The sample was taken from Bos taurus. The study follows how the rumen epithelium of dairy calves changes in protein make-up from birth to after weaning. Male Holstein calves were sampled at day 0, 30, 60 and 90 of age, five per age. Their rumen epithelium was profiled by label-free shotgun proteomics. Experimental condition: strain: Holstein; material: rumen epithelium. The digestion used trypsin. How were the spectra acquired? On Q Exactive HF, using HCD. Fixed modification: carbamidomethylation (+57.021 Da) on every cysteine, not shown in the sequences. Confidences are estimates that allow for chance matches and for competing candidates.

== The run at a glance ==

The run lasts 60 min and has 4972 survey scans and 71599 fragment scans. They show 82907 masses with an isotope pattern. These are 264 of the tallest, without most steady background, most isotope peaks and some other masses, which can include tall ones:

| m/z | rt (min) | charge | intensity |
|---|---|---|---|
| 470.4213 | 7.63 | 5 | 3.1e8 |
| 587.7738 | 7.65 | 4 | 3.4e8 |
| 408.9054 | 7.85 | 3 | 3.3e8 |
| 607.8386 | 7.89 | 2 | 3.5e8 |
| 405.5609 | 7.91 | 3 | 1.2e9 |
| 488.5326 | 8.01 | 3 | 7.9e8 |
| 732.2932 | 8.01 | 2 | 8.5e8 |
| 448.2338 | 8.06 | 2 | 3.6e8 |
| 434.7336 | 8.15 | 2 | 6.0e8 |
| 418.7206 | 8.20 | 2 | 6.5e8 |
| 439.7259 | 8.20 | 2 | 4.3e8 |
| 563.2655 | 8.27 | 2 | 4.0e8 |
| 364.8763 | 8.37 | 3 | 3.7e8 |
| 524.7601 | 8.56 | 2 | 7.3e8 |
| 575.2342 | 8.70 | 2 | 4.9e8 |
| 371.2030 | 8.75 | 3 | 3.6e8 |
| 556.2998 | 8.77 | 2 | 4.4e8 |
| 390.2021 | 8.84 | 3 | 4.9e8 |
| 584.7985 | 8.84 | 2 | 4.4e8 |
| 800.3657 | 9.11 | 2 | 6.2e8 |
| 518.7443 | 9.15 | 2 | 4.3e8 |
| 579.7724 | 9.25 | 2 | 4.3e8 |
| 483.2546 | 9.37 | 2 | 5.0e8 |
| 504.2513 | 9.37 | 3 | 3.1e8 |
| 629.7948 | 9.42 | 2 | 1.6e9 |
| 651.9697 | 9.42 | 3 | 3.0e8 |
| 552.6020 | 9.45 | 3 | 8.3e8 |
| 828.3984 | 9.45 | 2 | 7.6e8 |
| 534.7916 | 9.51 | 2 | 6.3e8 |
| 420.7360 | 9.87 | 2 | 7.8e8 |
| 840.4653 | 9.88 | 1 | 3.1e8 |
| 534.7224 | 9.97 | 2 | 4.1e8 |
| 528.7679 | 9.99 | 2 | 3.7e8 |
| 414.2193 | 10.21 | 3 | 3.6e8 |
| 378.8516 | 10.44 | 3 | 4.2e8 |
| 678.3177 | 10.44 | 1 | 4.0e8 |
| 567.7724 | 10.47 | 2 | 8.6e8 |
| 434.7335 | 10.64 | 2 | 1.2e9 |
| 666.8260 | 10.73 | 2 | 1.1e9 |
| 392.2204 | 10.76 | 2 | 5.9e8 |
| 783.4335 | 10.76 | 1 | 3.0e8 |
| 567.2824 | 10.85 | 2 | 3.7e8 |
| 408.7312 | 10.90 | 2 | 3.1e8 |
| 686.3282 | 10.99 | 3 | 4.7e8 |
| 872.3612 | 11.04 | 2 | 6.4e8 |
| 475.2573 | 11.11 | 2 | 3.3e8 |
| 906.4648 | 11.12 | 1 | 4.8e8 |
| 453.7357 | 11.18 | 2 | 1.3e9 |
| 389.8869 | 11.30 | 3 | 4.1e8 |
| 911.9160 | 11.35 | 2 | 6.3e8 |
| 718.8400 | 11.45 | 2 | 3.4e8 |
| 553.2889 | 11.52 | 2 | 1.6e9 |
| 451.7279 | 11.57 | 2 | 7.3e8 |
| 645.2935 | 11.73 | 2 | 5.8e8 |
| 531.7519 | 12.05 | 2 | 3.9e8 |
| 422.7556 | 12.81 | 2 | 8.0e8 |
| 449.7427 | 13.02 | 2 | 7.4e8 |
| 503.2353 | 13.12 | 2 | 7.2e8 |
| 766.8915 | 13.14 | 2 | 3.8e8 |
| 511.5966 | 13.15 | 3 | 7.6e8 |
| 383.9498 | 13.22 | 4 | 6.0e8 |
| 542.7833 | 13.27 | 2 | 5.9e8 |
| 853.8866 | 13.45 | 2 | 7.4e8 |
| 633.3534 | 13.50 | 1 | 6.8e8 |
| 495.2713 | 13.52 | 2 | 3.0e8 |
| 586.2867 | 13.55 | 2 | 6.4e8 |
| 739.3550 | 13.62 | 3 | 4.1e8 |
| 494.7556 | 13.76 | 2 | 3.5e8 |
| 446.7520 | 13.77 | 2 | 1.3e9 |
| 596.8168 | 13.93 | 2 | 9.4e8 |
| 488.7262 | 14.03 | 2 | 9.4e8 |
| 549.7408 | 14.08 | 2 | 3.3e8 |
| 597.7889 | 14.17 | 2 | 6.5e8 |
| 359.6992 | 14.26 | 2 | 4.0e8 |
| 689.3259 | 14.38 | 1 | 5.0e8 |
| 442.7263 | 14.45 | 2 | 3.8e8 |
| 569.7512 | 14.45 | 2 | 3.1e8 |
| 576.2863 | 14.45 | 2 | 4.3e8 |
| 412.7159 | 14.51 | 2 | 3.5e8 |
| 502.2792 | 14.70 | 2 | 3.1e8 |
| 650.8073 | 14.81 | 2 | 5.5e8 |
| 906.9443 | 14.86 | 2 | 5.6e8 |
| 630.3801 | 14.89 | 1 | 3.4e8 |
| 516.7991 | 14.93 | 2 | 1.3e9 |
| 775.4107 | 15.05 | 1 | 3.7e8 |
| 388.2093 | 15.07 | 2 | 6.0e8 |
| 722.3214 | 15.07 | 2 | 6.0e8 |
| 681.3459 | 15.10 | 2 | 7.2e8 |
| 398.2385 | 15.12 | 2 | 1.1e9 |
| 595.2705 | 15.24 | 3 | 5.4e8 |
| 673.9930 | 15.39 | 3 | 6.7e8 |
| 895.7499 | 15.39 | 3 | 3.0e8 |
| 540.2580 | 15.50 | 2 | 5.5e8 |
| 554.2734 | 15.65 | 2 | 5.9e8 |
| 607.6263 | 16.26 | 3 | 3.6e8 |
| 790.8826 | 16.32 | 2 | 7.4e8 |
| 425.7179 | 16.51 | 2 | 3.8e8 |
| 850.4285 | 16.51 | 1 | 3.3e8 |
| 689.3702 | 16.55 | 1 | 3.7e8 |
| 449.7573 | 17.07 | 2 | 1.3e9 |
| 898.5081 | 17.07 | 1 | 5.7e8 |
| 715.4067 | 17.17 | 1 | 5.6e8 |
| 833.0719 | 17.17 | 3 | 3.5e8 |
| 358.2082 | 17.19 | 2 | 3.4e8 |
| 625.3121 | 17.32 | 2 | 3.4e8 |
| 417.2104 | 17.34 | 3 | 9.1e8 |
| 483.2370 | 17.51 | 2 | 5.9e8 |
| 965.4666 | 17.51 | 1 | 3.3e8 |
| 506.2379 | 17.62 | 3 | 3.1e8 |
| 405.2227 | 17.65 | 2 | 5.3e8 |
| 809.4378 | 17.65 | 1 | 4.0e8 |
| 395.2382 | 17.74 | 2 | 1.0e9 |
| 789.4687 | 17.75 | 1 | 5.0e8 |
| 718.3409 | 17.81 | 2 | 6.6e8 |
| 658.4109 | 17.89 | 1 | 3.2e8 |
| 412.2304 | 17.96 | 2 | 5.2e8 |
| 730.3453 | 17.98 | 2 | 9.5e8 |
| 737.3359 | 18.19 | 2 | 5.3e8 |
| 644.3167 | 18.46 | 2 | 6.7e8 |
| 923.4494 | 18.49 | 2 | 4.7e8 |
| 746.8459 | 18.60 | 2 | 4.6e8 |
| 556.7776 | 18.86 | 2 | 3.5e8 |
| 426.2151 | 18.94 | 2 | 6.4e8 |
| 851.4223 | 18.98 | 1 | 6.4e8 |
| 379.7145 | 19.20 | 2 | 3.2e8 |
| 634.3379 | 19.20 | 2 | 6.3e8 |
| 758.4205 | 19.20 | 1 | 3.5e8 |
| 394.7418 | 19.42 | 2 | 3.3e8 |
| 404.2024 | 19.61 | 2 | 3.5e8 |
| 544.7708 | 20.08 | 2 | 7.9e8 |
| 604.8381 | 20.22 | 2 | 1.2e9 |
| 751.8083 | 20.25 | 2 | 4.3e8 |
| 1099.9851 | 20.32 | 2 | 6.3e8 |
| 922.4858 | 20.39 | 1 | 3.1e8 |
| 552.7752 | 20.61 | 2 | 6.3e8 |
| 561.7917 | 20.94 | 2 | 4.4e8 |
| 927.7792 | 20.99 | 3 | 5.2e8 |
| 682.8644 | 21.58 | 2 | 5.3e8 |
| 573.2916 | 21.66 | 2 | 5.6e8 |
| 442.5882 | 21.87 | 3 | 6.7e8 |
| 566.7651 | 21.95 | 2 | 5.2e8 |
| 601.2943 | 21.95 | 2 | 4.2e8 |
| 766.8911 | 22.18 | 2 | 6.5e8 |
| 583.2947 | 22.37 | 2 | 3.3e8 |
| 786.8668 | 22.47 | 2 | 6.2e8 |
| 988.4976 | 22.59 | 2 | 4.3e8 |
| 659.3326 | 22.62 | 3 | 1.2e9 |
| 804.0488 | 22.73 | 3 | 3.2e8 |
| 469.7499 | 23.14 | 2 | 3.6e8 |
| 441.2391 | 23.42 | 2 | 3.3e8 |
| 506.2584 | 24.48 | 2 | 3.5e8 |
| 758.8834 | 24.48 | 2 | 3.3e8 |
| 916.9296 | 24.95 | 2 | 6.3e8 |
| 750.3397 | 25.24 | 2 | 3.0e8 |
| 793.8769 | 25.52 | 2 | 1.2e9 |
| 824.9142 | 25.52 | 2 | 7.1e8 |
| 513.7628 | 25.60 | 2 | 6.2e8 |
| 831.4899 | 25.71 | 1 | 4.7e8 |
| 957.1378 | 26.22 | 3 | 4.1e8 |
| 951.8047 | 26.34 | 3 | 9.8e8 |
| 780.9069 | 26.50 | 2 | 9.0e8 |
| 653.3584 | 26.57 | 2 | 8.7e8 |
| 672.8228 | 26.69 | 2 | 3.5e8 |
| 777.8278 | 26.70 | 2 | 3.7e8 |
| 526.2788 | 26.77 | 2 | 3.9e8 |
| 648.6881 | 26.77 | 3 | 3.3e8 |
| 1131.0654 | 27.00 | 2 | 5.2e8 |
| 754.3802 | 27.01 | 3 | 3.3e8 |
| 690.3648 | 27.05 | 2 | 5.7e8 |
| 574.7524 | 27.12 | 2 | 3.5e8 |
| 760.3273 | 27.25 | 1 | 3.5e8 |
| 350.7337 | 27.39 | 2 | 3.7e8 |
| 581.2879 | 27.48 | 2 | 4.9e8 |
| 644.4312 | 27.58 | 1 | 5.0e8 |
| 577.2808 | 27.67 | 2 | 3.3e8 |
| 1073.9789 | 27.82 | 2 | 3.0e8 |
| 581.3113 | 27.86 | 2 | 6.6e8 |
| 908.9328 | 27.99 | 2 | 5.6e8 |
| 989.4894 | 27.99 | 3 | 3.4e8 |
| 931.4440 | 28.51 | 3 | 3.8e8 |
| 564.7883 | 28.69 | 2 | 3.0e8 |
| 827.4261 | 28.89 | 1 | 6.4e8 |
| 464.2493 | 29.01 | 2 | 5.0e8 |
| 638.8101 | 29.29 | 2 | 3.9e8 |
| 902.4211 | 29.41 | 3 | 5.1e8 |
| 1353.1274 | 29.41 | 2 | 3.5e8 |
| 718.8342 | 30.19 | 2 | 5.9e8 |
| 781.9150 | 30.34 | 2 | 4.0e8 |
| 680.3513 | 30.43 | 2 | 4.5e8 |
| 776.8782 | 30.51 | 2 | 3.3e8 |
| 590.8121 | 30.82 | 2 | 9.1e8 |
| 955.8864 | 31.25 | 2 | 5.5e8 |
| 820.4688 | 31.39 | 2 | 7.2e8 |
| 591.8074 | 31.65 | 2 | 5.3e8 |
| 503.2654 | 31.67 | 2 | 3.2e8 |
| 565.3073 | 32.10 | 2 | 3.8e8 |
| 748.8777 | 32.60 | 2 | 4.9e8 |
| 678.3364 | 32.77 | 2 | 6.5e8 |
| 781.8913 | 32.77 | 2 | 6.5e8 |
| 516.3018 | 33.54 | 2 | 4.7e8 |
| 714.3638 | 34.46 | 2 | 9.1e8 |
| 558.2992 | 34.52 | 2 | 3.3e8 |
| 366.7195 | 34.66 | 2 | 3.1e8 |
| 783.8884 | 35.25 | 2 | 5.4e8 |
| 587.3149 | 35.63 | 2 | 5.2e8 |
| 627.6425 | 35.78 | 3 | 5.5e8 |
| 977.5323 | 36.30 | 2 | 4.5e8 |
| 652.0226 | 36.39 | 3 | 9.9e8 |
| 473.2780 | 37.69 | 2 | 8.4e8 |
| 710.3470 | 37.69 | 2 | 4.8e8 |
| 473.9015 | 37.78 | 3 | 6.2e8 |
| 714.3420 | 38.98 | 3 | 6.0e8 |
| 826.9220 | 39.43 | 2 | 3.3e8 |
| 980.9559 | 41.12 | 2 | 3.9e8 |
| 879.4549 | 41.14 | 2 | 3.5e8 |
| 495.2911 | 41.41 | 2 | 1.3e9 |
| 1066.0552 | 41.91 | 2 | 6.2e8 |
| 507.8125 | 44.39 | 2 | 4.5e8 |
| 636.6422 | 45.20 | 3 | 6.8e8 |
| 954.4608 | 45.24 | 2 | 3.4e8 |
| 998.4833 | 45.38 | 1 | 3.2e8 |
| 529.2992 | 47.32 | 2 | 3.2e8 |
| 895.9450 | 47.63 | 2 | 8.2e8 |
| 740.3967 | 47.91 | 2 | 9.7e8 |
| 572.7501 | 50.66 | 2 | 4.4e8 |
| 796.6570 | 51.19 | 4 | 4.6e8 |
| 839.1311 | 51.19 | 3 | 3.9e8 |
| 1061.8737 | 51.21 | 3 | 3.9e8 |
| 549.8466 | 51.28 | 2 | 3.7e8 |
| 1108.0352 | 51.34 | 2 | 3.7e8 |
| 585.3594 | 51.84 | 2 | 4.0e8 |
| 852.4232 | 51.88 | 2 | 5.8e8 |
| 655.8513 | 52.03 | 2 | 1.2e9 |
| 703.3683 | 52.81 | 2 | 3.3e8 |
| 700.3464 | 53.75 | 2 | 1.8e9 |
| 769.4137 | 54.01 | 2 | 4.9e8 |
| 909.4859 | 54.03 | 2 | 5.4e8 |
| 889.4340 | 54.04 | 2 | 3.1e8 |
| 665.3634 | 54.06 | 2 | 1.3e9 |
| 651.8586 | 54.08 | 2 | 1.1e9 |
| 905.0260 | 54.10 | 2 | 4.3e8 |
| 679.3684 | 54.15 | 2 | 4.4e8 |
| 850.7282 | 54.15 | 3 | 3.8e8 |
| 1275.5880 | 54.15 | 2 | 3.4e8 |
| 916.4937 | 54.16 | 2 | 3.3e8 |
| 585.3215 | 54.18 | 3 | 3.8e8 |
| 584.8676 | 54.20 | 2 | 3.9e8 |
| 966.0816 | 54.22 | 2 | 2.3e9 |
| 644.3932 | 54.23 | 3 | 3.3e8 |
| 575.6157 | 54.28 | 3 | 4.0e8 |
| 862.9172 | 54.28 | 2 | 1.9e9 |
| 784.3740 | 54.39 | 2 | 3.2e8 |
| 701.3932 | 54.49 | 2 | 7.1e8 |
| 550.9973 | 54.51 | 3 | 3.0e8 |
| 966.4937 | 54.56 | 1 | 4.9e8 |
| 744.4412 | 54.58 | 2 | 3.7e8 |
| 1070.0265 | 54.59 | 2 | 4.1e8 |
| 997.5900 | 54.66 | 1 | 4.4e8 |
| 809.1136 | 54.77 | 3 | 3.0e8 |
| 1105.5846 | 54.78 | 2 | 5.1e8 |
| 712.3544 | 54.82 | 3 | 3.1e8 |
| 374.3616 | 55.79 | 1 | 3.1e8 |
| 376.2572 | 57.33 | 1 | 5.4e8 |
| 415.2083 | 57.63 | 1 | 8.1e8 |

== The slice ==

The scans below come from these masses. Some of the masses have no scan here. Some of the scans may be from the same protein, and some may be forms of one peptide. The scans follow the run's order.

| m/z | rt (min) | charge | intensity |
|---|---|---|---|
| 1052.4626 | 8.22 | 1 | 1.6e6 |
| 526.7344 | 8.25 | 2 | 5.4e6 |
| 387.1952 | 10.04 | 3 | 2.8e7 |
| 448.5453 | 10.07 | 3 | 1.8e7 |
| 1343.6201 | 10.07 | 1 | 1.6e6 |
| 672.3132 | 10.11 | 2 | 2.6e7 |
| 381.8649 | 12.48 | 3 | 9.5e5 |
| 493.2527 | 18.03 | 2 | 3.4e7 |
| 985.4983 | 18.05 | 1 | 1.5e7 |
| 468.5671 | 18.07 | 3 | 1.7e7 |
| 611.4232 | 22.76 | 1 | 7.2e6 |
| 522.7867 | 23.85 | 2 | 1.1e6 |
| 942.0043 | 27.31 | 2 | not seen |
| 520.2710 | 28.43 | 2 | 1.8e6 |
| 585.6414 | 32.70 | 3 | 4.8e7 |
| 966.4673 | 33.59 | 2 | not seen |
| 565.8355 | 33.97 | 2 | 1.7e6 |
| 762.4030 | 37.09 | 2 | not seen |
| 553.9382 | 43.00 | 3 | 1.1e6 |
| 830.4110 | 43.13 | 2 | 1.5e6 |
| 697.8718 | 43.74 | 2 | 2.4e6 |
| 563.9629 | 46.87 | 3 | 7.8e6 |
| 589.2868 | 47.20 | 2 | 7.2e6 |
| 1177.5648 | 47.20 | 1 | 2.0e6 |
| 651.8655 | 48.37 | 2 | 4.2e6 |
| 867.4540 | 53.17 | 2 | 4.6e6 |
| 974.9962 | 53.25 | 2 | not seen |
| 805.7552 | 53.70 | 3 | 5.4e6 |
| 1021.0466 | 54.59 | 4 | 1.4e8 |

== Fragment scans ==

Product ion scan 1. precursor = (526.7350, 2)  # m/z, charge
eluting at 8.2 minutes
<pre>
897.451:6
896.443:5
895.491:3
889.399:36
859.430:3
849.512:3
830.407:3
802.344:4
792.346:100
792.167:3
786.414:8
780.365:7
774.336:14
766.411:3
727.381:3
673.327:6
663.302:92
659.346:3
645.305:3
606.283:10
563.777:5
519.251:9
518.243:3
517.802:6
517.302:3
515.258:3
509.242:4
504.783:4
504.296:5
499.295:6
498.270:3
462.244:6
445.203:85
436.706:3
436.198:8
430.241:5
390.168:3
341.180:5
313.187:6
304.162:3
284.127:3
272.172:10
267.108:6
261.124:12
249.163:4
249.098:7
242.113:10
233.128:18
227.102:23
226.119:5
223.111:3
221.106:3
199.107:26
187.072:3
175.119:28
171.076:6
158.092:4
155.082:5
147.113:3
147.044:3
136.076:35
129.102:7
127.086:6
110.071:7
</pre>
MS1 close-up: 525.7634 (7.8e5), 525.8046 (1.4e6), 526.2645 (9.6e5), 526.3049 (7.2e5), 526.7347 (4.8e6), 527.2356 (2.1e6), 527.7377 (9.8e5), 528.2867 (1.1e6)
First choice: YPEGSSQER
Confidence: 0.99
Protein: Protein-glutamine gamma-glutamyltransferase E (TGM3, A6QP57)
Fragment assignments:
792.346 y7
663.302 y6
445.203 y8^2
889.399 y8
136.076 imm(Y)
175.119 y1
199.107 int(PE-CO)
227.102 int(PE)
233.128 a2
774.336 y7-H2O
261.124 b2
606.283 y5
519.251 y4
436.198 y8-H2O^2
158.092 y1-NH3
390.168 b3
187.072 int(EG)
304.162 y2

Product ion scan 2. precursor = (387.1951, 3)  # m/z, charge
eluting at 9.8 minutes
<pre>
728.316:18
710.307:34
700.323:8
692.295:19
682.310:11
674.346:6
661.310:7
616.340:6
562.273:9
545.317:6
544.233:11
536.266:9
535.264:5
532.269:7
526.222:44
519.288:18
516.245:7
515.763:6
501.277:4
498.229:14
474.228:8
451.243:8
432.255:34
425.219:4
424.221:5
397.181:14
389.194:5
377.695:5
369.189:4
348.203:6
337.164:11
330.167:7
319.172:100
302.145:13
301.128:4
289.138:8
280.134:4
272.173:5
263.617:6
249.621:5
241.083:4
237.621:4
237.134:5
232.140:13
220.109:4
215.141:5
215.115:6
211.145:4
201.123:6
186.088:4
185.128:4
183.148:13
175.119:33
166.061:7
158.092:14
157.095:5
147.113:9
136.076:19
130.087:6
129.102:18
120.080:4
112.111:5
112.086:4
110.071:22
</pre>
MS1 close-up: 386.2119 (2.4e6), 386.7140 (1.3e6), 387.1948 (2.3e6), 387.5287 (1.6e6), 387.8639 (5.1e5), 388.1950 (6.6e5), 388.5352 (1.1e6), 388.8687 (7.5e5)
First choice: EEREPSISGR
Confidence: 0.99
Protein: Protein-glutamine gamma-glutamyltransferase E (TGM3, A6QP57)
Fragment assignments:
319.172 y3
526.222 b4-H2O
710.307 b6-H2O
432.255 y4
175.119 y1
519.288 y5
728.316 b6
158.092 y1-NH3
397.181 b3-H2O
302.145 y3-NH3
232.140 y2
544.233 b4
451.243 y8^2
700.323 a6
215.115 y2-NH3
616.340 y6
263.617 b4-H2O^2
515.763 y9^2
201.123 int(SI)
501.277 y5-H2O
241.083 b2-H2O
112.086 imm(R-NH3)

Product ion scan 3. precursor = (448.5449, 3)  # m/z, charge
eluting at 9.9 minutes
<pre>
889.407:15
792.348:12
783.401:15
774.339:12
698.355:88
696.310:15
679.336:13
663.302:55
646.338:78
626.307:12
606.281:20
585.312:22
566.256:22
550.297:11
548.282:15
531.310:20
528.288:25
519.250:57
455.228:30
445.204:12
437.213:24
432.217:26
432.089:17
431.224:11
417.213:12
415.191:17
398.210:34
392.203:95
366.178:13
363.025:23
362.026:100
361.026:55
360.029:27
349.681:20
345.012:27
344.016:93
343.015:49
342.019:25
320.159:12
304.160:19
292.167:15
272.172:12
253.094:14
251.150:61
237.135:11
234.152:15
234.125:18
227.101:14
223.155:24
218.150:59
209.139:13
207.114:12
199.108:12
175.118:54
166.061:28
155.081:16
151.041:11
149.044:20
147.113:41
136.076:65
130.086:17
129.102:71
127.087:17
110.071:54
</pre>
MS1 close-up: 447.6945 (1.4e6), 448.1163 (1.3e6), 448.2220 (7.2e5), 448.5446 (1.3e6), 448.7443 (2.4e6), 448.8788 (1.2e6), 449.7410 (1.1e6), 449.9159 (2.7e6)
Compared with scan 1, this peptide measures about 291.16 Da heavier. Recurring here: scan 1's y1, y2, y4, y5, y6, y7, y8 and y8^2.
First choice: YKYPEGSSQER
Confidence: 0.99
Protein: Protein-glutamine gamma-glutamyltransferase E (TGM3, A6QP57)
Fragment assignments:
136.076 imm(Y)
519.250 y4
663.302 y6
175.118 y1
455.228 b3
432.217 y3
437.213 b3-H2O
606.281 y5
304.160 y2
415.191 y3-NH3
292.167 b2
889.407 y8
445.204 y8^2
774.339 y7-H2O
792.348 y7
Looks chimeric with: LHDALEAK [z=2] - y1 147.113, y2 218.150, b2 251.150, b3 366.178, y5 531.310, b5 550.297, y6 646.338, b6 679.336, y7 783.401

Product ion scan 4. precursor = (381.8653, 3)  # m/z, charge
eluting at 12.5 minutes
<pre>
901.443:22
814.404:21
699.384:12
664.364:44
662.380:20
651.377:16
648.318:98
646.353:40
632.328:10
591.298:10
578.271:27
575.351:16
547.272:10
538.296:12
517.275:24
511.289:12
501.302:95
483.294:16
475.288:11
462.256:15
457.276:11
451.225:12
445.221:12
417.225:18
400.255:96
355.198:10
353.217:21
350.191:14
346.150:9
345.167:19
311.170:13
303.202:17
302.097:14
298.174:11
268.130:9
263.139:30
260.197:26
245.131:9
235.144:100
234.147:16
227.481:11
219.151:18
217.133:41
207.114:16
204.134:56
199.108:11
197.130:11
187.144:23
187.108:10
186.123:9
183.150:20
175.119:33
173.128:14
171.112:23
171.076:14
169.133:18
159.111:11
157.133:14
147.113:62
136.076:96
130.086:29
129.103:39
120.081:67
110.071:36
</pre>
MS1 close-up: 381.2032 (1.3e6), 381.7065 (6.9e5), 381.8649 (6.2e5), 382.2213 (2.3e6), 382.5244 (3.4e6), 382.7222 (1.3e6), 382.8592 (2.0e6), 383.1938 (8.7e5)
First choice: KNSADTHSVGK
Confidence: 0.65
Protein: Protein-glutamine gamma-glutamyltransferase E (TGM3, A6QP57), if the peptide is right
Fragment assignments:
147.113 y1
204.134 y2
129.103 y1-H2O
110.071 imm(H)
130.086 y1-NH3
901.443 y9
814.404 y8
303.202 y3
451.225 y9^2
187.108 y2-NH3
186.123 y2-H2O

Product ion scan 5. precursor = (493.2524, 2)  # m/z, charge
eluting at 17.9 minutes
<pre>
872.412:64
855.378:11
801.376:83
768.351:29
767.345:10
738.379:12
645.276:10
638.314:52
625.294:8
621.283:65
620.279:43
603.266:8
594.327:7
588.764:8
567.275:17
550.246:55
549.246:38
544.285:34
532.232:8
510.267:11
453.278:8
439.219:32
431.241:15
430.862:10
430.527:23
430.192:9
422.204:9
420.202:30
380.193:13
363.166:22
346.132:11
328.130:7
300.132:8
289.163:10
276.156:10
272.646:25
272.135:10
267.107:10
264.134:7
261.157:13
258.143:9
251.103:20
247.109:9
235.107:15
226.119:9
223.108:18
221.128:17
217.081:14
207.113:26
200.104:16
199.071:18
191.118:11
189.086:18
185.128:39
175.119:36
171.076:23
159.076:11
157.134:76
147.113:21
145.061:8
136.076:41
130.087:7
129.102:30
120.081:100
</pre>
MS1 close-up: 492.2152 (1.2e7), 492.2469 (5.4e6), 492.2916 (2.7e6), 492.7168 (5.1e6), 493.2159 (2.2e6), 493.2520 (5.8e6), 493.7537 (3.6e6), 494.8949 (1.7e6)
First choice: IAYAQYEK
Confidence: 0.99
Protein: Protein-glutamine gamma-glutamyltransferase E (TGM3, A6QP57)
Fragment assignments:
801.376 y6
157.134 a2
621.283 y5-NH3
872.412 y7
550.246 y4-NH3
638.314 y5
136.076 imm(Y)
185.128 b2
439.219 y3
129.102 y1-H2O
207.113 int(AY-CO)
363.166 int(YAQ)
147.113 y1
567.275 y4
200.104 int(AQ)
235.107 int(AY)
855.378 y7-NH3
276.156 y2
258.143 y2-H2O
130.087 y1-NH3
Looks chimeric with: ESFAEMNR [z=2] - y1 175.119, b2 217.081, y2 289.163, y3 420.202, y4 549.246, y5 620.279, y6 767.345

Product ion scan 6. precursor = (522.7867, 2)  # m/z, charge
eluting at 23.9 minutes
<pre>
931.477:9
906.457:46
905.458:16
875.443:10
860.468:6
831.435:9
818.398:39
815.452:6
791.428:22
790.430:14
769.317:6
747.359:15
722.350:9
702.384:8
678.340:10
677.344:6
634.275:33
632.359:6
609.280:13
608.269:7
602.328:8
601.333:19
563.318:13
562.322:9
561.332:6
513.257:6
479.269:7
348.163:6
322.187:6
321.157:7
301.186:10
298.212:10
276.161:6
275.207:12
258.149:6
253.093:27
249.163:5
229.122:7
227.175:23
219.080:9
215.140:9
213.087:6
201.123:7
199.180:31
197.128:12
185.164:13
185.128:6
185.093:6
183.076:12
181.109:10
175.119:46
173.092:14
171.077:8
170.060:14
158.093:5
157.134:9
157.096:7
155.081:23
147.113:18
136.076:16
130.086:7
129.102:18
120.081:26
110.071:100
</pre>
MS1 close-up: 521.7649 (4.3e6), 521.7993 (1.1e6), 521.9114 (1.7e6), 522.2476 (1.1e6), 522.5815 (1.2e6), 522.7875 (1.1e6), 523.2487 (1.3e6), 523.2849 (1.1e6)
First choice: ILAIGASEDR
Confidence: 0.99
Protein: Dihydrolipoyllysine-residue acetyltransferase component of pyruvate dehydrogenase complex (DLAT, P11180)
Fragment assignments:
175.119 y1
818.398 y8
634.275 y6
199.180 a2
227.175 b2
747.359 y7
298.212 b3
931.477 y9
158.093 y1-NH3

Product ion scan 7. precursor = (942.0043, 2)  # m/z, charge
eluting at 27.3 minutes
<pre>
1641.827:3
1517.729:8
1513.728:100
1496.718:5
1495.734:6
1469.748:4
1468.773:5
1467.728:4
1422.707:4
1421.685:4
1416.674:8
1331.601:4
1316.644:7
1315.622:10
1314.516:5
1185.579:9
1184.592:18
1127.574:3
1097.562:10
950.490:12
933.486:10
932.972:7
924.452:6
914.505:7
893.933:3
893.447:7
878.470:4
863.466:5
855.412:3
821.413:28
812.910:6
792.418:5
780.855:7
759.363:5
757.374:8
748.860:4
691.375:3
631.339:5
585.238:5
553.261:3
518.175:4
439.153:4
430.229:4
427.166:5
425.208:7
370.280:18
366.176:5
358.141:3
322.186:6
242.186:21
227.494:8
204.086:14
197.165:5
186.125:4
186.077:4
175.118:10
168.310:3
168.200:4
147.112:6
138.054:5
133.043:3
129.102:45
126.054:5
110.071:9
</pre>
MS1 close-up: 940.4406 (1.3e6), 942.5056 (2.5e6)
First choice: KLKPTMSFSATSASSLAR
Confidence: 0.99
Protein: Protein-glutamine gamma-glutamyltransferase E (TGM3, A6QP57)
Fragment assignments:
1513.728 y15
821.413 y16^2
242.186 b2
370.280 b3
1184.592 y12
950.490 y10
1315.622 y13
1097.562 y11
933.486 precursor-NH3^2
175.118 y1
1416.674 y14
757.374 y15^2
812.910 y16-NH3^2
1495.734 y15-H2O
631.339 b12-H2O^2
1496.718 y15-NH3
863.466 y9
792.418 y8
748.860 y15-NH3^2
1641.827 y16
691.375 y7

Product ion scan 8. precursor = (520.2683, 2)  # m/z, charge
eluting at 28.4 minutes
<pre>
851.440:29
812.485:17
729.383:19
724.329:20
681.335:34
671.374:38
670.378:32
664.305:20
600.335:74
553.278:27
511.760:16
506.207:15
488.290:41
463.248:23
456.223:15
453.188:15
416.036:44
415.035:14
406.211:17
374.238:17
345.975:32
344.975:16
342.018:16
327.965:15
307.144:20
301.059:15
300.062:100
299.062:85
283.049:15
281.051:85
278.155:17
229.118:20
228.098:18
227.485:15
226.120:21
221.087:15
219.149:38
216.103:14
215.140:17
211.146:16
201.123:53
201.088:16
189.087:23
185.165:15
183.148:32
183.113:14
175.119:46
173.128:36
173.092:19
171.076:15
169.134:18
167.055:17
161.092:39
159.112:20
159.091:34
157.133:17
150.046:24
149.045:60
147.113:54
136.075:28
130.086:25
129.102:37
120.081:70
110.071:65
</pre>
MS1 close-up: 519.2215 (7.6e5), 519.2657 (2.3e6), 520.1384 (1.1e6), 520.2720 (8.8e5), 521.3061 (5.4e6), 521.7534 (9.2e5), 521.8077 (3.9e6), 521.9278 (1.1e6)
First choice: TSGIQFCVK
Confidence: 0.99
Protein: Complement C5 (C5, F1MY85)
Fragment assignments:
120.081 imm(F)
147.113 y1
161.092 a2
129.102 y1-H2O
681.335 y5
851.440 y7
553.278 y4
130.086 y1-NH3
189.087 b2
664.305 y5-NH3
228.098 b3-H2O
406.211 y3
171.076 b2-H2O

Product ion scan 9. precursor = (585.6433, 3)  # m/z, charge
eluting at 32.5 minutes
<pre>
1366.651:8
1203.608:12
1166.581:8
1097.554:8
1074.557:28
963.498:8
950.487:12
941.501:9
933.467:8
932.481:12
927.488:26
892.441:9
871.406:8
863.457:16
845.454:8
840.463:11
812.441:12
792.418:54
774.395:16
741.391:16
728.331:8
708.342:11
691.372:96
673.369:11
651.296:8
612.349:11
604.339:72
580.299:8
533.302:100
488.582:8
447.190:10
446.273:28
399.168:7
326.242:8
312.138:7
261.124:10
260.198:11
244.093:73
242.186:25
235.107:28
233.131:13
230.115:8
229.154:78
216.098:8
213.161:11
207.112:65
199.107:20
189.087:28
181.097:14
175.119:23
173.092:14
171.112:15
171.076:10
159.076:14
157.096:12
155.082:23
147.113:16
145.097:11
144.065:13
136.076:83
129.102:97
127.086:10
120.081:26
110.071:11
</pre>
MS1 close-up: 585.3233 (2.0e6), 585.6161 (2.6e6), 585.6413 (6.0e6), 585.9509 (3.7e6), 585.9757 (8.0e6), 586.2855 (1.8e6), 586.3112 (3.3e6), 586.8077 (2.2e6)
Against scan 7, this peptide measures about 128.09 Da lighter. Recurring here: that scan's y1, y7, y8, y9, y10 and y11.
First choice: LKPTMSFSATSASSLAR
Confidence: 0.99
Protein: Protein-glutamine gamma-glutamyltransferase E (TGM3, A6QP57)
Fragment assignments:
533.302 y5
691.372 y7
604.339 y6
792.418 y8
446.273 y4
120.081 imm(F)
242.186 b2
175.119 y1
863.457 y9
932.481 y10-H2O
950.487 y10
963.498 b9
933.467 y10-NH3
1166.581 y12-H2O
1097.554 y11

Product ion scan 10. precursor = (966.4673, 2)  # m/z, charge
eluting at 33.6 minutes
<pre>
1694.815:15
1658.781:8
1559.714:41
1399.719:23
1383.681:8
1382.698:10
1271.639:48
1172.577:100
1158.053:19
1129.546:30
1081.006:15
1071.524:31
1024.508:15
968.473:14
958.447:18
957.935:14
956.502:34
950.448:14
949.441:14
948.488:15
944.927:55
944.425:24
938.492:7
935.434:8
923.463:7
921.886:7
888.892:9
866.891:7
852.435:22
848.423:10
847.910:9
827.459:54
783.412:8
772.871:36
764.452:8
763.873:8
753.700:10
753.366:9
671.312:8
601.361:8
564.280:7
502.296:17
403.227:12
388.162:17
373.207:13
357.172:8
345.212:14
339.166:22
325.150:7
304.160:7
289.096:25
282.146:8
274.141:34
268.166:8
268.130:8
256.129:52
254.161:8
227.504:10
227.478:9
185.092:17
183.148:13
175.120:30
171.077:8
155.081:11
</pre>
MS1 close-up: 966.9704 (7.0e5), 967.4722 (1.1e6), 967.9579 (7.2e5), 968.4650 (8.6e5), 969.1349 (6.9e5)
First choice: TTAVCQVTDEPEVVVER
Confidence: 0.99
Protein: Protein-glutamine gamma-glutamyltransferase E (TGM3, A6QP57)
Fragment assignments:
1172.577 y10
827.459 y7
256.129 b3-H2O
1271.639 y11
1559.714 y13
956.502 y8
274.141 b3
1071.524 y9
175.120 y1
289.096 int(CQ)
1399.719 y12
185.092 b2-H2O
388.162 int(VCQ)
502.296 y4
345.212 a4
373.207 b4
403.227 y3
1658.781 y14
601.361 y5
304.160 y2
938.492 y8-H2O

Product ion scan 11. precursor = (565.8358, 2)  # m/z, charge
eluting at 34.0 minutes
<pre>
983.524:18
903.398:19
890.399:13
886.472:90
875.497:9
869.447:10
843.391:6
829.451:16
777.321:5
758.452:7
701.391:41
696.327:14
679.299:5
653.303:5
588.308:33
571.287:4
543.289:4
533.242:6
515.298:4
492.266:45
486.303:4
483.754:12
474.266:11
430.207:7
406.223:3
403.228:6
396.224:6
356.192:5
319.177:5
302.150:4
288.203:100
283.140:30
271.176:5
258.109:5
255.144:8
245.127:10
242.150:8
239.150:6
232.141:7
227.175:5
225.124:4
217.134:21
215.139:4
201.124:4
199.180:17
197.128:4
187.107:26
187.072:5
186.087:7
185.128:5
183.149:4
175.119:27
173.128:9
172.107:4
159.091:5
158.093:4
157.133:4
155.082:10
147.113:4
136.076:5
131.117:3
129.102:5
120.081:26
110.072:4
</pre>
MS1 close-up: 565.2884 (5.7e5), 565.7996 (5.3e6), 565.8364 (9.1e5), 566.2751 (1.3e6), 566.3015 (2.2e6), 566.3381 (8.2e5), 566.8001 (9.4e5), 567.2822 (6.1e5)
First choice: VRFEILPTR
Confidence: 0.90
Protein: Protein-glutamine gamma-glutamyltransferase E (TGM3, A6QP57)
Fragment assignments:
175.119 y1
120.081 imm(F)
875.497 y7
758.452 b6
239.150 b2-NH3
356.192 y3-NH3
158.093 y1-NH3
486.303 y4
Looks chimeric with: FPGQLNADLR [z=2] - b2 245.127, y2 288.203, b3 302.150, y3 403.228, b4 430.207, y4 474.266, b5 543.289, y5 588.308, y6 701.391, y7 829.451, y8 886.472, y9 983.524

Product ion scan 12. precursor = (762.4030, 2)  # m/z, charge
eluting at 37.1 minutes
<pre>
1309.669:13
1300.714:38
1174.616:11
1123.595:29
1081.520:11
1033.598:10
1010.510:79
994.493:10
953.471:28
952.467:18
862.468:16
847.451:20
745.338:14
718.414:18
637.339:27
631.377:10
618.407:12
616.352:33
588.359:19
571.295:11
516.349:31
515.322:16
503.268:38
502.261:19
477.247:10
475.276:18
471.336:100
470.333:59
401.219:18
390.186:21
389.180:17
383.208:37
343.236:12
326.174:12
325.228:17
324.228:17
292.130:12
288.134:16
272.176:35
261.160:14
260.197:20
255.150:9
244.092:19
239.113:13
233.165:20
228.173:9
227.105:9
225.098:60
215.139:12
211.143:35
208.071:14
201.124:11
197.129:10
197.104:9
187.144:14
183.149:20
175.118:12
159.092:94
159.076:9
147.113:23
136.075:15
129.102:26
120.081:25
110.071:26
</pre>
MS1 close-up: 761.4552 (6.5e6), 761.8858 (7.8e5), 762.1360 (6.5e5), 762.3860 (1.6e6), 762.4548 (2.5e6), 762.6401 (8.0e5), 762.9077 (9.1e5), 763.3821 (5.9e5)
First choice: ITWIYESN[+0.9840]GALKK
Confidence: 0.98
Protein: Protein-glutamine gamma-glutamyltransferase E (TGM3, A6QP57)
Fragment assignments:
159.092 imm(W)
1010.510 y9
383.208 b3-H2O
516.349 y5
1123.595 y10
129.102 y1-H2O
147.113 y1
847.451 y8
244.092 int(N[+0.9840]GA)
718.414 y7
401.219 b3
136.075 imm(Y)
187.144 a2
1309.669 y11
215.139 b2
197.129 b2-H2O
631.377 y6

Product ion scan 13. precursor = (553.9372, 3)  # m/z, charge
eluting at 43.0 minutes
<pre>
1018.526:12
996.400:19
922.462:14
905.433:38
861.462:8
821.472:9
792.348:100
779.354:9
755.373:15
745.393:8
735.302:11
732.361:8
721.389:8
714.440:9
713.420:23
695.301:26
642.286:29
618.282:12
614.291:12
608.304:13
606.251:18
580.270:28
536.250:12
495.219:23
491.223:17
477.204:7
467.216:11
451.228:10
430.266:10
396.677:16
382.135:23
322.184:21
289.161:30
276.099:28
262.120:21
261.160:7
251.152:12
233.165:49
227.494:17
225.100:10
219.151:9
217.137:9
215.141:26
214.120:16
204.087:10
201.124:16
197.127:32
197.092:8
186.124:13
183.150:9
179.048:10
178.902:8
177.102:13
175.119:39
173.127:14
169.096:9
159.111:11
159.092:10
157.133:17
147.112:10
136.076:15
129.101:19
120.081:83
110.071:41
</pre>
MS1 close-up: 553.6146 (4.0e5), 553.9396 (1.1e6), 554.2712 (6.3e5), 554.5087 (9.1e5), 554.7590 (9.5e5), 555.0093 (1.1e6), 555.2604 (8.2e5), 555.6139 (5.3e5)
First choice: FIEDHLLPDEEFR
Confidence: 0.99
Protein: a variant or close relative of 2'-5' oligoadenylate synthase (OAS1X, F1N009)
Fragment assignments:
792.348 y6
120.081 imm(F)
233.165 a2
110.071 imm(H)
175.119 y1
905.433 y7
642.286 b5
580.270 y4
695.301 y5
495.219 int(IEDH)
382.135 int(EDH)
322.184 y2
396.677 y6^2
755.373 b6
1018.526 y8
614.291 a5
467.216 y11^3
451.228 y3
261.160 b2

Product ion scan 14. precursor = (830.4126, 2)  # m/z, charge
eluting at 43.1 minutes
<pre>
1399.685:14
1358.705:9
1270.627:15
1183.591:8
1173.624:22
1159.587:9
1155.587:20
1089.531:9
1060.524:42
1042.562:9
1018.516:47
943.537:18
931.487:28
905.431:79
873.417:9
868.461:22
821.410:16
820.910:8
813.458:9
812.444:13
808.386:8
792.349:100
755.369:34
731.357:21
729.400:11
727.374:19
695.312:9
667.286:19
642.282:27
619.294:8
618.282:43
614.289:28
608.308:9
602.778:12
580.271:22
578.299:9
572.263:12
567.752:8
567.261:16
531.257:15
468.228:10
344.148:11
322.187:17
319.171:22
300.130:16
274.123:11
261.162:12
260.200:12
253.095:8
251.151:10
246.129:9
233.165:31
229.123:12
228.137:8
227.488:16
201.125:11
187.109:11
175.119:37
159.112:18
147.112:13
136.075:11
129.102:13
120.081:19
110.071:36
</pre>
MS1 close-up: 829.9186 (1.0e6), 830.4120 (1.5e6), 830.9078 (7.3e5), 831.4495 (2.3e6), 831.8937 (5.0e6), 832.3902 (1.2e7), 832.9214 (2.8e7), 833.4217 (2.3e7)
The same neutral mass as scan 13, at another charge and at about the same time. Recurring here: scan 13's b6, y1, y2, y4, y5, y6, y7 and y8.
First choice: FIEDHLLPDEEFR
Confidence: 0.90
Protein: a variant or close relative of 2'-5' oligoadenylate synthase (OAS1X, F1N009)
Fragment assignments:
792.349 y6
905.431 y7
1018.516 y8
175.119 y1
110.071 imm(H)
755.369 b6
233.165 a2
614.289 a5
642.282 b5
868.461 b7
580.271 y4
1155.587 y9
120.081 imm(F)
727.374 a6
322.187 y2
821.410 precursor-H2O^2
1270.627 y10
261.162 b2
251.151 int(HL)
695.312 y5
578.299 y9^2
Looks chimeric with: SVNGQIESLISPDGSR [z=2] - b2 187.109, y3 319.171, y6 618.282, y9 931.487, y10 1060.524

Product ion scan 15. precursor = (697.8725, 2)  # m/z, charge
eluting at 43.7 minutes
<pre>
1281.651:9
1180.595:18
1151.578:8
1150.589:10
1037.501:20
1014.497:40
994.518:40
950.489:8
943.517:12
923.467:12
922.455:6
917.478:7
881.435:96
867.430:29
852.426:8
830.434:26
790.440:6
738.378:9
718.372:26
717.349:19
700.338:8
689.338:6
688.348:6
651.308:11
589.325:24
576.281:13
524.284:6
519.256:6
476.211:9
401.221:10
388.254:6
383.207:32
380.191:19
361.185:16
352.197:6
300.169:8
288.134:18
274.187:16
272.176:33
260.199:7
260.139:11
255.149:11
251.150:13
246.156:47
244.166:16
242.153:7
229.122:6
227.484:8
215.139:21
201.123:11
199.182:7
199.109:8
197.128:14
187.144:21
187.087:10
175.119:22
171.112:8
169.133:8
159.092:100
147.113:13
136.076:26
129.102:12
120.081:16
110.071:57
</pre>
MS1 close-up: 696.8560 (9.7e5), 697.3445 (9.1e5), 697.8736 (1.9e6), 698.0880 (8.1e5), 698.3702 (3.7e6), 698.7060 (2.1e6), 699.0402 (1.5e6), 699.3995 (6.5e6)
Compared with scan 12, this peptide measures about 129.06 Da lighter. Shared peaks include that scan's b2, b3 and y1. Shifted by that mass: that scan's y9 to 881.435 (y8 here), y10 to 994.518 (y9 here), y11 to 1180.595 (y10 here).
First choice: ITWIYESNGALK
Confidence: 0.99
Protein: Protein-glutamine gamma-glutamyltransferase E (TGM3, A6QP57)
Fragment assignments:
159.092 imm(W)
881.435 y8
994.518 y9
272.176 int(WI-CO)
383.207 b3-H2O
136.076 imm(Y)
718.372 y7
589.325 y6
215.139 b2
187.144 a2
1180.595 y10
288.134 int(TW)
197.128 b2-H2O
147.113 y1
129.102 y1-H2O
260.139 int(TW-CO)
401.221 b3
1281.651 y11
300.169 int(WI)
260.199 y2
388.254 y4
Looks chimeric with: IHTATVDNANLLLQIDNAR [z=3] - y1 175.119, y2 246.156, b2 251.150, b3 352.197, b5 524.284, b7 738.378, b10 1037.501, b11 1150.589

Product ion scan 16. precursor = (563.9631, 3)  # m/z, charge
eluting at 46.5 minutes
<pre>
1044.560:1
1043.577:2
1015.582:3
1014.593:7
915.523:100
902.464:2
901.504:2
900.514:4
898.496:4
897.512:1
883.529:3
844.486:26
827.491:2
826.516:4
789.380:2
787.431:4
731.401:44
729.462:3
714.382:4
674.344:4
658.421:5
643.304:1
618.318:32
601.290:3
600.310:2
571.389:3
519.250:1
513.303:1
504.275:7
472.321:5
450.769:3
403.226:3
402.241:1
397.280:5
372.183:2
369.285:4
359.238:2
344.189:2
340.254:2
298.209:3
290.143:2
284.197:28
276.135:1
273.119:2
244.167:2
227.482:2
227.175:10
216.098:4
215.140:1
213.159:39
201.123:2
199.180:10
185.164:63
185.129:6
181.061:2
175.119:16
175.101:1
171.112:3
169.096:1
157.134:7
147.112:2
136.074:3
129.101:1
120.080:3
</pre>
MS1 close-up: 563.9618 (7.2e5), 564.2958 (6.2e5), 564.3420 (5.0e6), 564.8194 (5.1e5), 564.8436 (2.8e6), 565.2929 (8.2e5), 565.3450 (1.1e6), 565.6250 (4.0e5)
First choice: SQGVFQCGPASVIAIR
Confidence: 0.90
Protein: Protein-glutamine gamma-glutamyltransferase E (TGM3, A6QP57)
Fragment assignments:
175.119 y1
658.421 y6
472.321 y4
826.516 y8
216.098 b2
883.529 y9
729.462 y7
120.080 imm(F)
571.389 y5
273.119 b3
359.238 y3
372.183 b4
1043.577 y10
344.189 a4
519.250 b5

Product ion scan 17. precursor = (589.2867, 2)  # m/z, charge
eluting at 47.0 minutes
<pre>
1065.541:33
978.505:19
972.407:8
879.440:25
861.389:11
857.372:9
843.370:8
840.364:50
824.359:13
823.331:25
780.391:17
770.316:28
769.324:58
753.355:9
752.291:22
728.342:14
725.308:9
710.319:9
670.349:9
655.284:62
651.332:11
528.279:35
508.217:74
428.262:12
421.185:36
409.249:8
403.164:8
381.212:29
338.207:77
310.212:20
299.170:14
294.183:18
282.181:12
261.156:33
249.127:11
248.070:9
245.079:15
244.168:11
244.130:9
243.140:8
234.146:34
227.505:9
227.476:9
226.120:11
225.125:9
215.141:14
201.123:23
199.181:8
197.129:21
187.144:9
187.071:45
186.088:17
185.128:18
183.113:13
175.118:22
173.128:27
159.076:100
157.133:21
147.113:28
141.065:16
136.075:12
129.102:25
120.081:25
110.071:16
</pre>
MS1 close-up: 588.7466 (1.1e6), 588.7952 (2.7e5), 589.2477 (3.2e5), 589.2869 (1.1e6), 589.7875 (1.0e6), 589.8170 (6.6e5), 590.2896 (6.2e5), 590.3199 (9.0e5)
First choice: [-17.0265]-QLLANFSCNK
Confidence: 0.99
Protein: Protein-glutamine gamma-glutamyltransferase E (TGM3, A6QP57)
Fragment assignments:
338.207 b3
508.217 y4
655.284 y5
769.324 y6
840.364 y7
421.185 y3
261.156 y2
147.113 y1
120.081 imm(F)
823.331 y7-NH3
129.102 y1-H2O
752.291 y6-NH3
197.129 a2
310.212 a3
299.170 int(LAN)
244.130 y2-NH3
670.349 b6
225.125 b2
409.249 b4

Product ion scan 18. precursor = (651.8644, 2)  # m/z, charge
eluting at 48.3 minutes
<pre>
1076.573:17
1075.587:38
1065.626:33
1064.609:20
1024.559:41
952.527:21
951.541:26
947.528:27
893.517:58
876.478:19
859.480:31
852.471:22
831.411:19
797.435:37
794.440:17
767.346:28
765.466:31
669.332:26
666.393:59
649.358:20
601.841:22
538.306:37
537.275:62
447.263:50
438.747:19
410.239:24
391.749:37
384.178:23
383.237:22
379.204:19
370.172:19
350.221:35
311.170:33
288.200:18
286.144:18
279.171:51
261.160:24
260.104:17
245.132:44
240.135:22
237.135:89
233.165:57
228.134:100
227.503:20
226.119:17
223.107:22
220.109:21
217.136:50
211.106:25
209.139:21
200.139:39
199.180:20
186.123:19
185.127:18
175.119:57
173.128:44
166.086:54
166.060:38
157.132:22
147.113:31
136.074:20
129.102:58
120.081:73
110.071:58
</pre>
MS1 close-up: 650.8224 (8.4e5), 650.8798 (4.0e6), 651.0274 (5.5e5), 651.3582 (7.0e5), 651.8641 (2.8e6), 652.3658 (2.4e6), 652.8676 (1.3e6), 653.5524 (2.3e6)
First choice: VQKPVNVQMLF
Confidence: 0.99
Protein: Protein-glutamine gamma-glutamyltransferase E (TGM3, A6QP57)
Fragment assignments:
228.134 b2
120.081 imm(F)
666.393 b6
893.517 b8
166.086 y1
279.171 y2
447.263 b8^2
1024.559 b9
200.139 a2
1075.587 y9
538.306 y9^2
311.170 int(PVN)
765.466 b7
211.106 b2-NH3
410.239 int(PVNV)
261.160 y2-H2O
383.237 b7^2
649.358 b6-NH3
438.747 b8-NH3^2

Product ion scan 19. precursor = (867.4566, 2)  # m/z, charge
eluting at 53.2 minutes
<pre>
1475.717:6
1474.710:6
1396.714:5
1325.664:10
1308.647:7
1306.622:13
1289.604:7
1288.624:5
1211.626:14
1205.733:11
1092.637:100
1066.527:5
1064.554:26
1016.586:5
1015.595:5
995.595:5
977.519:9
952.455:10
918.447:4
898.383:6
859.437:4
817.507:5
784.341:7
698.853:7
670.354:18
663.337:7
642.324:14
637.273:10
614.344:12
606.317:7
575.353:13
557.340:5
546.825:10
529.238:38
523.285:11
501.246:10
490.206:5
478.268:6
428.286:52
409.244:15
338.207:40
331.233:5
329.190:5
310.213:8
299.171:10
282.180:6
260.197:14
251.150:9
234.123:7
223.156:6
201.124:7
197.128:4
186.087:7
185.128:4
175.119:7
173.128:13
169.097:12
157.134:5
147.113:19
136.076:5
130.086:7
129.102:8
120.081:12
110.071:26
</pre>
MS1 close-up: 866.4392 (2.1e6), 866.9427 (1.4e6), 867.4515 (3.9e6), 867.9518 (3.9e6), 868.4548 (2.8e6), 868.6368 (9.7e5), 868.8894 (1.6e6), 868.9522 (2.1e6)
Against scan 17, this peptide measures about 556.34 Da heavier. Recurring here: that scan's b3, b4, b6 and y1. Moved by the same mass: that scan's y3 to 977.519 (y8 here), y4 to 1064.554 (y9 here), y5 to 1211.626 (y10 here), y6 to 1325.664 (y11 here), y7 to 1396.714 (y12 here).
First choice: [-17.0265]-QLLANFSCNKFPAIK
Confidence: 0.99
Protein: Protein-glutamine gamma-glutamyltransferase E (TGM3, A6QP57)
Fragment assignments:
428.286 y4
338.207 b3
1064.554 y9
147.113 y1
670.354 b6
409.244 b4
260.197 y2
1211.626 y10
1306.622 b11
575.353 y5
169.097 int(PA)
120.081 imm(F)
523.285 b5
1325.664 y11
299.171 int(LAN)
977.519 y8
129.102 y1-H2O
310.213 a3
606.317 y10^2
663.337 y11^2
1289.604 b11-NH3
130.086 y1-NH3
1308.647 y11-NH3
698.853 y12^2
186.087 int(AN)
1475.717 b13+i
282.180 int(PAI)
1474.710 b13
1396.714 y12
331.233 y3
157.134 int(LA-CO)
490.206 int(SCNK)
1288.624 b11-H2O
185.128 int(LA)
197.128 a2
Looks chimeric with: DYLHLPPEIVPATLR [z=2] - y1 175.119, b4 529.238, y5 557.340, b5 642.324, y10 1092.637

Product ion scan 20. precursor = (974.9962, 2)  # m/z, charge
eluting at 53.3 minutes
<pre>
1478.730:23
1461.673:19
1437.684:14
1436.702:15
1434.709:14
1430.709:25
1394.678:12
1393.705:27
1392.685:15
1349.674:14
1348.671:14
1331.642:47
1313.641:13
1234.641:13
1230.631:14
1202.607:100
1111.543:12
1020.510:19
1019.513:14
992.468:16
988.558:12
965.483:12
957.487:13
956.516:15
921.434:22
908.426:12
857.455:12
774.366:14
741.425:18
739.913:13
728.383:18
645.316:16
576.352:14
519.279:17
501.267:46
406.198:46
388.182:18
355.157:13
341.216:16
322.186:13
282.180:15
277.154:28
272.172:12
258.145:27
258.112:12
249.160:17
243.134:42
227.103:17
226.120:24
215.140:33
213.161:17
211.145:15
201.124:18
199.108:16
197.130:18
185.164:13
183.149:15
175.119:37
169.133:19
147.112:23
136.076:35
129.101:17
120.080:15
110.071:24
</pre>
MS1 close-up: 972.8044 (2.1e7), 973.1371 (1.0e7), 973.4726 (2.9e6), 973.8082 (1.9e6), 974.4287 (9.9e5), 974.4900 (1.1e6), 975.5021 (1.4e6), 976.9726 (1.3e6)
First choice: EIYLVEPLAFEGSPEQK
Confidence: 0.99
Protein: Beta-hexosaminidase subunit alpha (HEXA, Q0V8R6)
Fragment assignments:
1202.607 y11
1331.642 y12
406.198 b3
501.267 y4
243.134 b2
136.076 imm(Y)
215.140 a2
277.154 int(IY)
258.145 y2-NH3
1430.709 y13
147.112 y1
921.434 y8
388.182 b3-H2O
129.101 y1-H2O
519.279 b4
227.103 int(EP)
213.161 int(LV)
249.160 int(IY-CO)
992.468 y9
645.316 y6
199.108 int(EP-CO)
183.149 int(PL-CO)
211.145 int(PL)
120.080 imm(F)
282.180 int(PLA)
774.366 y7
185.164 int(LV-CO)
1313.641 y12-H2O

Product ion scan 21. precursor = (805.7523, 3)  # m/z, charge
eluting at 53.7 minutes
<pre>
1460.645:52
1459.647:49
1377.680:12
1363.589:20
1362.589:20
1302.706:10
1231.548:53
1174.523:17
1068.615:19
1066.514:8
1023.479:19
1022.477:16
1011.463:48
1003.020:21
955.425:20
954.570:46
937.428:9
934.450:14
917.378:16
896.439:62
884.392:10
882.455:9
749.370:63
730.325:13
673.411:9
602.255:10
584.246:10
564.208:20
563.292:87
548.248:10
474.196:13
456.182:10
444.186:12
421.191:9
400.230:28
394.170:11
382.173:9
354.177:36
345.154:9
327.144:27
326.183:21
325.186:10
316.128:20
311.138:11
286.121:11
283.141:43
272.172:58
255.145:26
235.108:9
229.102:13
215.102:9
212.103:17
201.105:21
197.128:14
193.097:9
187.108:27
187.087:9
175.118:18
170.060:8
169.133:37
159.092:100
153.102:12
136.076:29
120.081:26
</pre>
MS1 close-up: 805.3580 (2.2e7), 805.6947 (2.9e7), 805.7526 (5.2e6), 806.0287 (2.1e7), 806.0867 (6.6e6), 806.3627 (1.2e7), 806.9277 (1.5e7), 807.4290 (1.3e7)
First choice: DVPVGAIICITVDKPEDVEAFK
Confidence: 0.60
Protein: Dihydrolipoyllysine-residue acetyltransferase component of pyruvate dehydrogenase complex (DLAT, P11180), if the peptide is right
Fragment assignments:
187.108 a2
120.081 imm(F)
1003.020 y18^2
934.450 y8
1377.680 y12
882.455 y15^2
215.102 b2

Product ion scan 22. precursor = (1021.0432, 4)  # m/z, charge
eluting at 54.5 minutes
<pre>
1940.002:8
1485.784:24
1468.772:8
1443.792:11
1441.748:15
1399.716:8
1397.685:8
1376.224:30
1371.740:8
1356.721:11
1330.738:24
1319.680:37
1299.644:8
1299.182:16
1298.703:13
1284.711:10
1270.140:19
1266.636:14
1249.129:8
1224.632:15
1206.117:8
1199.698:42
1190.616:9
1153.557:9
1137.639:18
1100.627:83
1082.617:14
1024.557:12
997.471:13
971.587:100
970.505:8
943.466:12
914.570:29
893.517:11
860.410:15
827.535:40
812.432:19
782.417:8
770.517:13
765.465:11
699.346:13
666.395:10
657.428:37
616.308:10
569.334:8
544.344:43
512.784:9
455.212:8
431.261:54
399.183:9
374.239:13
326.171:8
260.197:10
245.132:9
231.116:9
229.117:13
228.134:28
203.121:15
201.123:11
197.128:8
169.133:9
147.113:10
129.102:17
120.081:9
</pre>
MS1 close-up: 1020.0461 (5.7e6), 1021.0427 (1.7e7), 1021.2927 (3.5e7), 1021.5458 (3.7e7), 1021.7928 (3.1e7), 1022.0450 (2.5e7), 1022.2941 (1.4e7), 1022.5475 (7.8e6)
Against scan 18, the neutral mass is about 2778.43 Da heavier. The peaks in common include scan 18's b2, b6, b7, b8 and b9.
First choice: VQKPVNVQMLFSNPLDEPVKDCVLMVEGSGLLLGNLK
Confidence: 0.99
Protein: Protein-glutamine gamma-glutamyltransferase E (TGM3, A6QP57)
Fragment assignments:
971.587 y10
1100.627 y11
431.261 y4
544.344 y5
1199.698 y12
827.535 y8
657.428 y6
1319.680 b23^2
1376.224 b24^2
914.570 y9
228.134 b2
1485.784 b13
1330.738 y13
1270.140 b22^2
1137.639 b10
129.102 y1-H2O
1441.748 b25^2
203.121 int(MV-CO)
1082.617 y11-H2O
374.239 y3
770.517 y7
229.117 int(LD)
1298.703 y24^2
699.346 int(PVKDCV)
1024.557 b9
765.465 b7
893.517 b8
201.123 int(LD-CO)
1284.711 b11
666.395 b6
147.113 y1
260.197 y2
231.116 int(MV)
512.784 b9^2
169.133 int(PV-CO)
120.081 imm(F)
245.132 int(ML)
1371.740 b12
1468.772 b13-NH3
326.171 int(PLD)
569.334 b10^2
1940.002 b17
970.505 b17^2
455.212 int(PLDE)
197.128 int(PV)

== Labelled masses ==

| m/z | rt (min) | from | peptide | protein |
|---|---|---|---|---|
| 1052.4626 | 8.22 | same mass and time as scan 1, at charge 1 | YPEGSSQER | TGM3 |
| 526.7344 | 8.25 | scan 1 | YPEGSSQER | TGM3 |
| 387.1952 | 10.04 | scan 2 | EEREPSISGR | TGM3 |
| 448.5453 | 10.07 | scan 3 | YKYPEGSSQER | TGM3 |
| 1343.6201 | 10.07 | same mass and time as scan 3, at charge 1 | YKYPEGSSQER | TGM3 |
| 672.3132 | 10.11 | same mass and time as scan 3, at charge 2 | YKYPEGSSQER | TGM3 |
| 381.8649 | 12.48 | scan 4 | KNSADTHSVGK (uncertain) | TGM3, if the peptide is right |
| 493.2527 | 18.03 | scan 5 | IAYAQYEK | TGM3 |
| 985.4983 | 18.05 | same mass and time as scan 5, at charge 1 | IAYAQYEK | TGM3 |
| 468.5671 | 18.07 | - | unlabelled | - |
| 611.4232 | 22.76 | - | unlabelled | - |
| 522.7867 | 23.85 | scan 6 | ILAIGASEDR | DLAT |
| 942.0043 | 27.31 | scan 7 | KLKPTMSFSATSASSLAR | TGM3 |
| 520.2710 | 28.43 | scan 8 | TSGIQFCVK | Complement C5 (F1MY85) |
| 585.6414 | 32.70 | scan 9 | LKPTMSFSATSASSLAR | TGM3 |
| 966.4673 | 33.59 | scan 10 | TTAVCQVTDEPEVVVER | TGM3 |
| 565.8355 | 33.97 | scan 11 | VRFEILPTR | TGM3 |
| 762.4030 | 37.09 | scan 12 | ITWIYESN[+0.9840]GALKK | TGM3 |
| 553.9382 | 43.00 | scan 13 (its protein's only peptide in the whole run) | FIEDHLLPDEEFR | a variant or close relative of OAS1X (rests on one peptide) |
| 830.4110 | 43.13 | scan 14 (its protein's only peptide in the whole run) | FIEDHLLPDEEFR | a variant or close relative of OAS1X (rests on one peptide) |
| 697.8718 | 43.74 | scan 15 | ITWIYESNGALK | TGM3 |
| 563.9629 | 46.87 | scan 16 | SQGVFQCGPASVIAIR | TGM3 |
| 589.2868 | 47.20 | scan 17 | [-17.0265]-QLLANFSCNK | TGM3 |
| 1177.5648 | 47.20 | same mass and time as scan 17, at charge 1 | [-17.0265]-QLLANFSCNK | TGM3 |
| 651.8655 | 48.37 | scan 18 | VQKPVNVQMLF | TGM3 |
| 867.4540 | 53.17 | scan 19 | [-17.0265]-QLLANFSCNKFPAIK | TGM3 |
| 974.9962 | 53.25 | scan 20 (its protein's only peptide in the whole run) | EIYLVEPLAFEGSPEQK | HEXA (rests on one peptide) |
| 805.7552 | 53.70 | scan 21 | DVPVGAIICITVDKPEDVEAFK (uncertain) | DLAT, if the peptide is right |
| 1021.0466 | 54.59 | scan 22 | VQKPVNVQMLFSNPLDEPVKDCVLMVEGSGLLLGNLK | TGM3 |

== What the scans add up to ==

- Scans 1, 2, 3, 5, 7, 9, 10, 11, 12, 15, 16, 17, 18, 19 and 22: 15 peptides of Protein-glutamine gamma-glutamyltransferase E (TGM3, A6QP57). These scans cover residues 360-375, 397-409, 438-448, 457-484, 553-560, 570-586, 605-641, 655-663 and 668-682 of its 691 residues. Scan 4 may belong here too.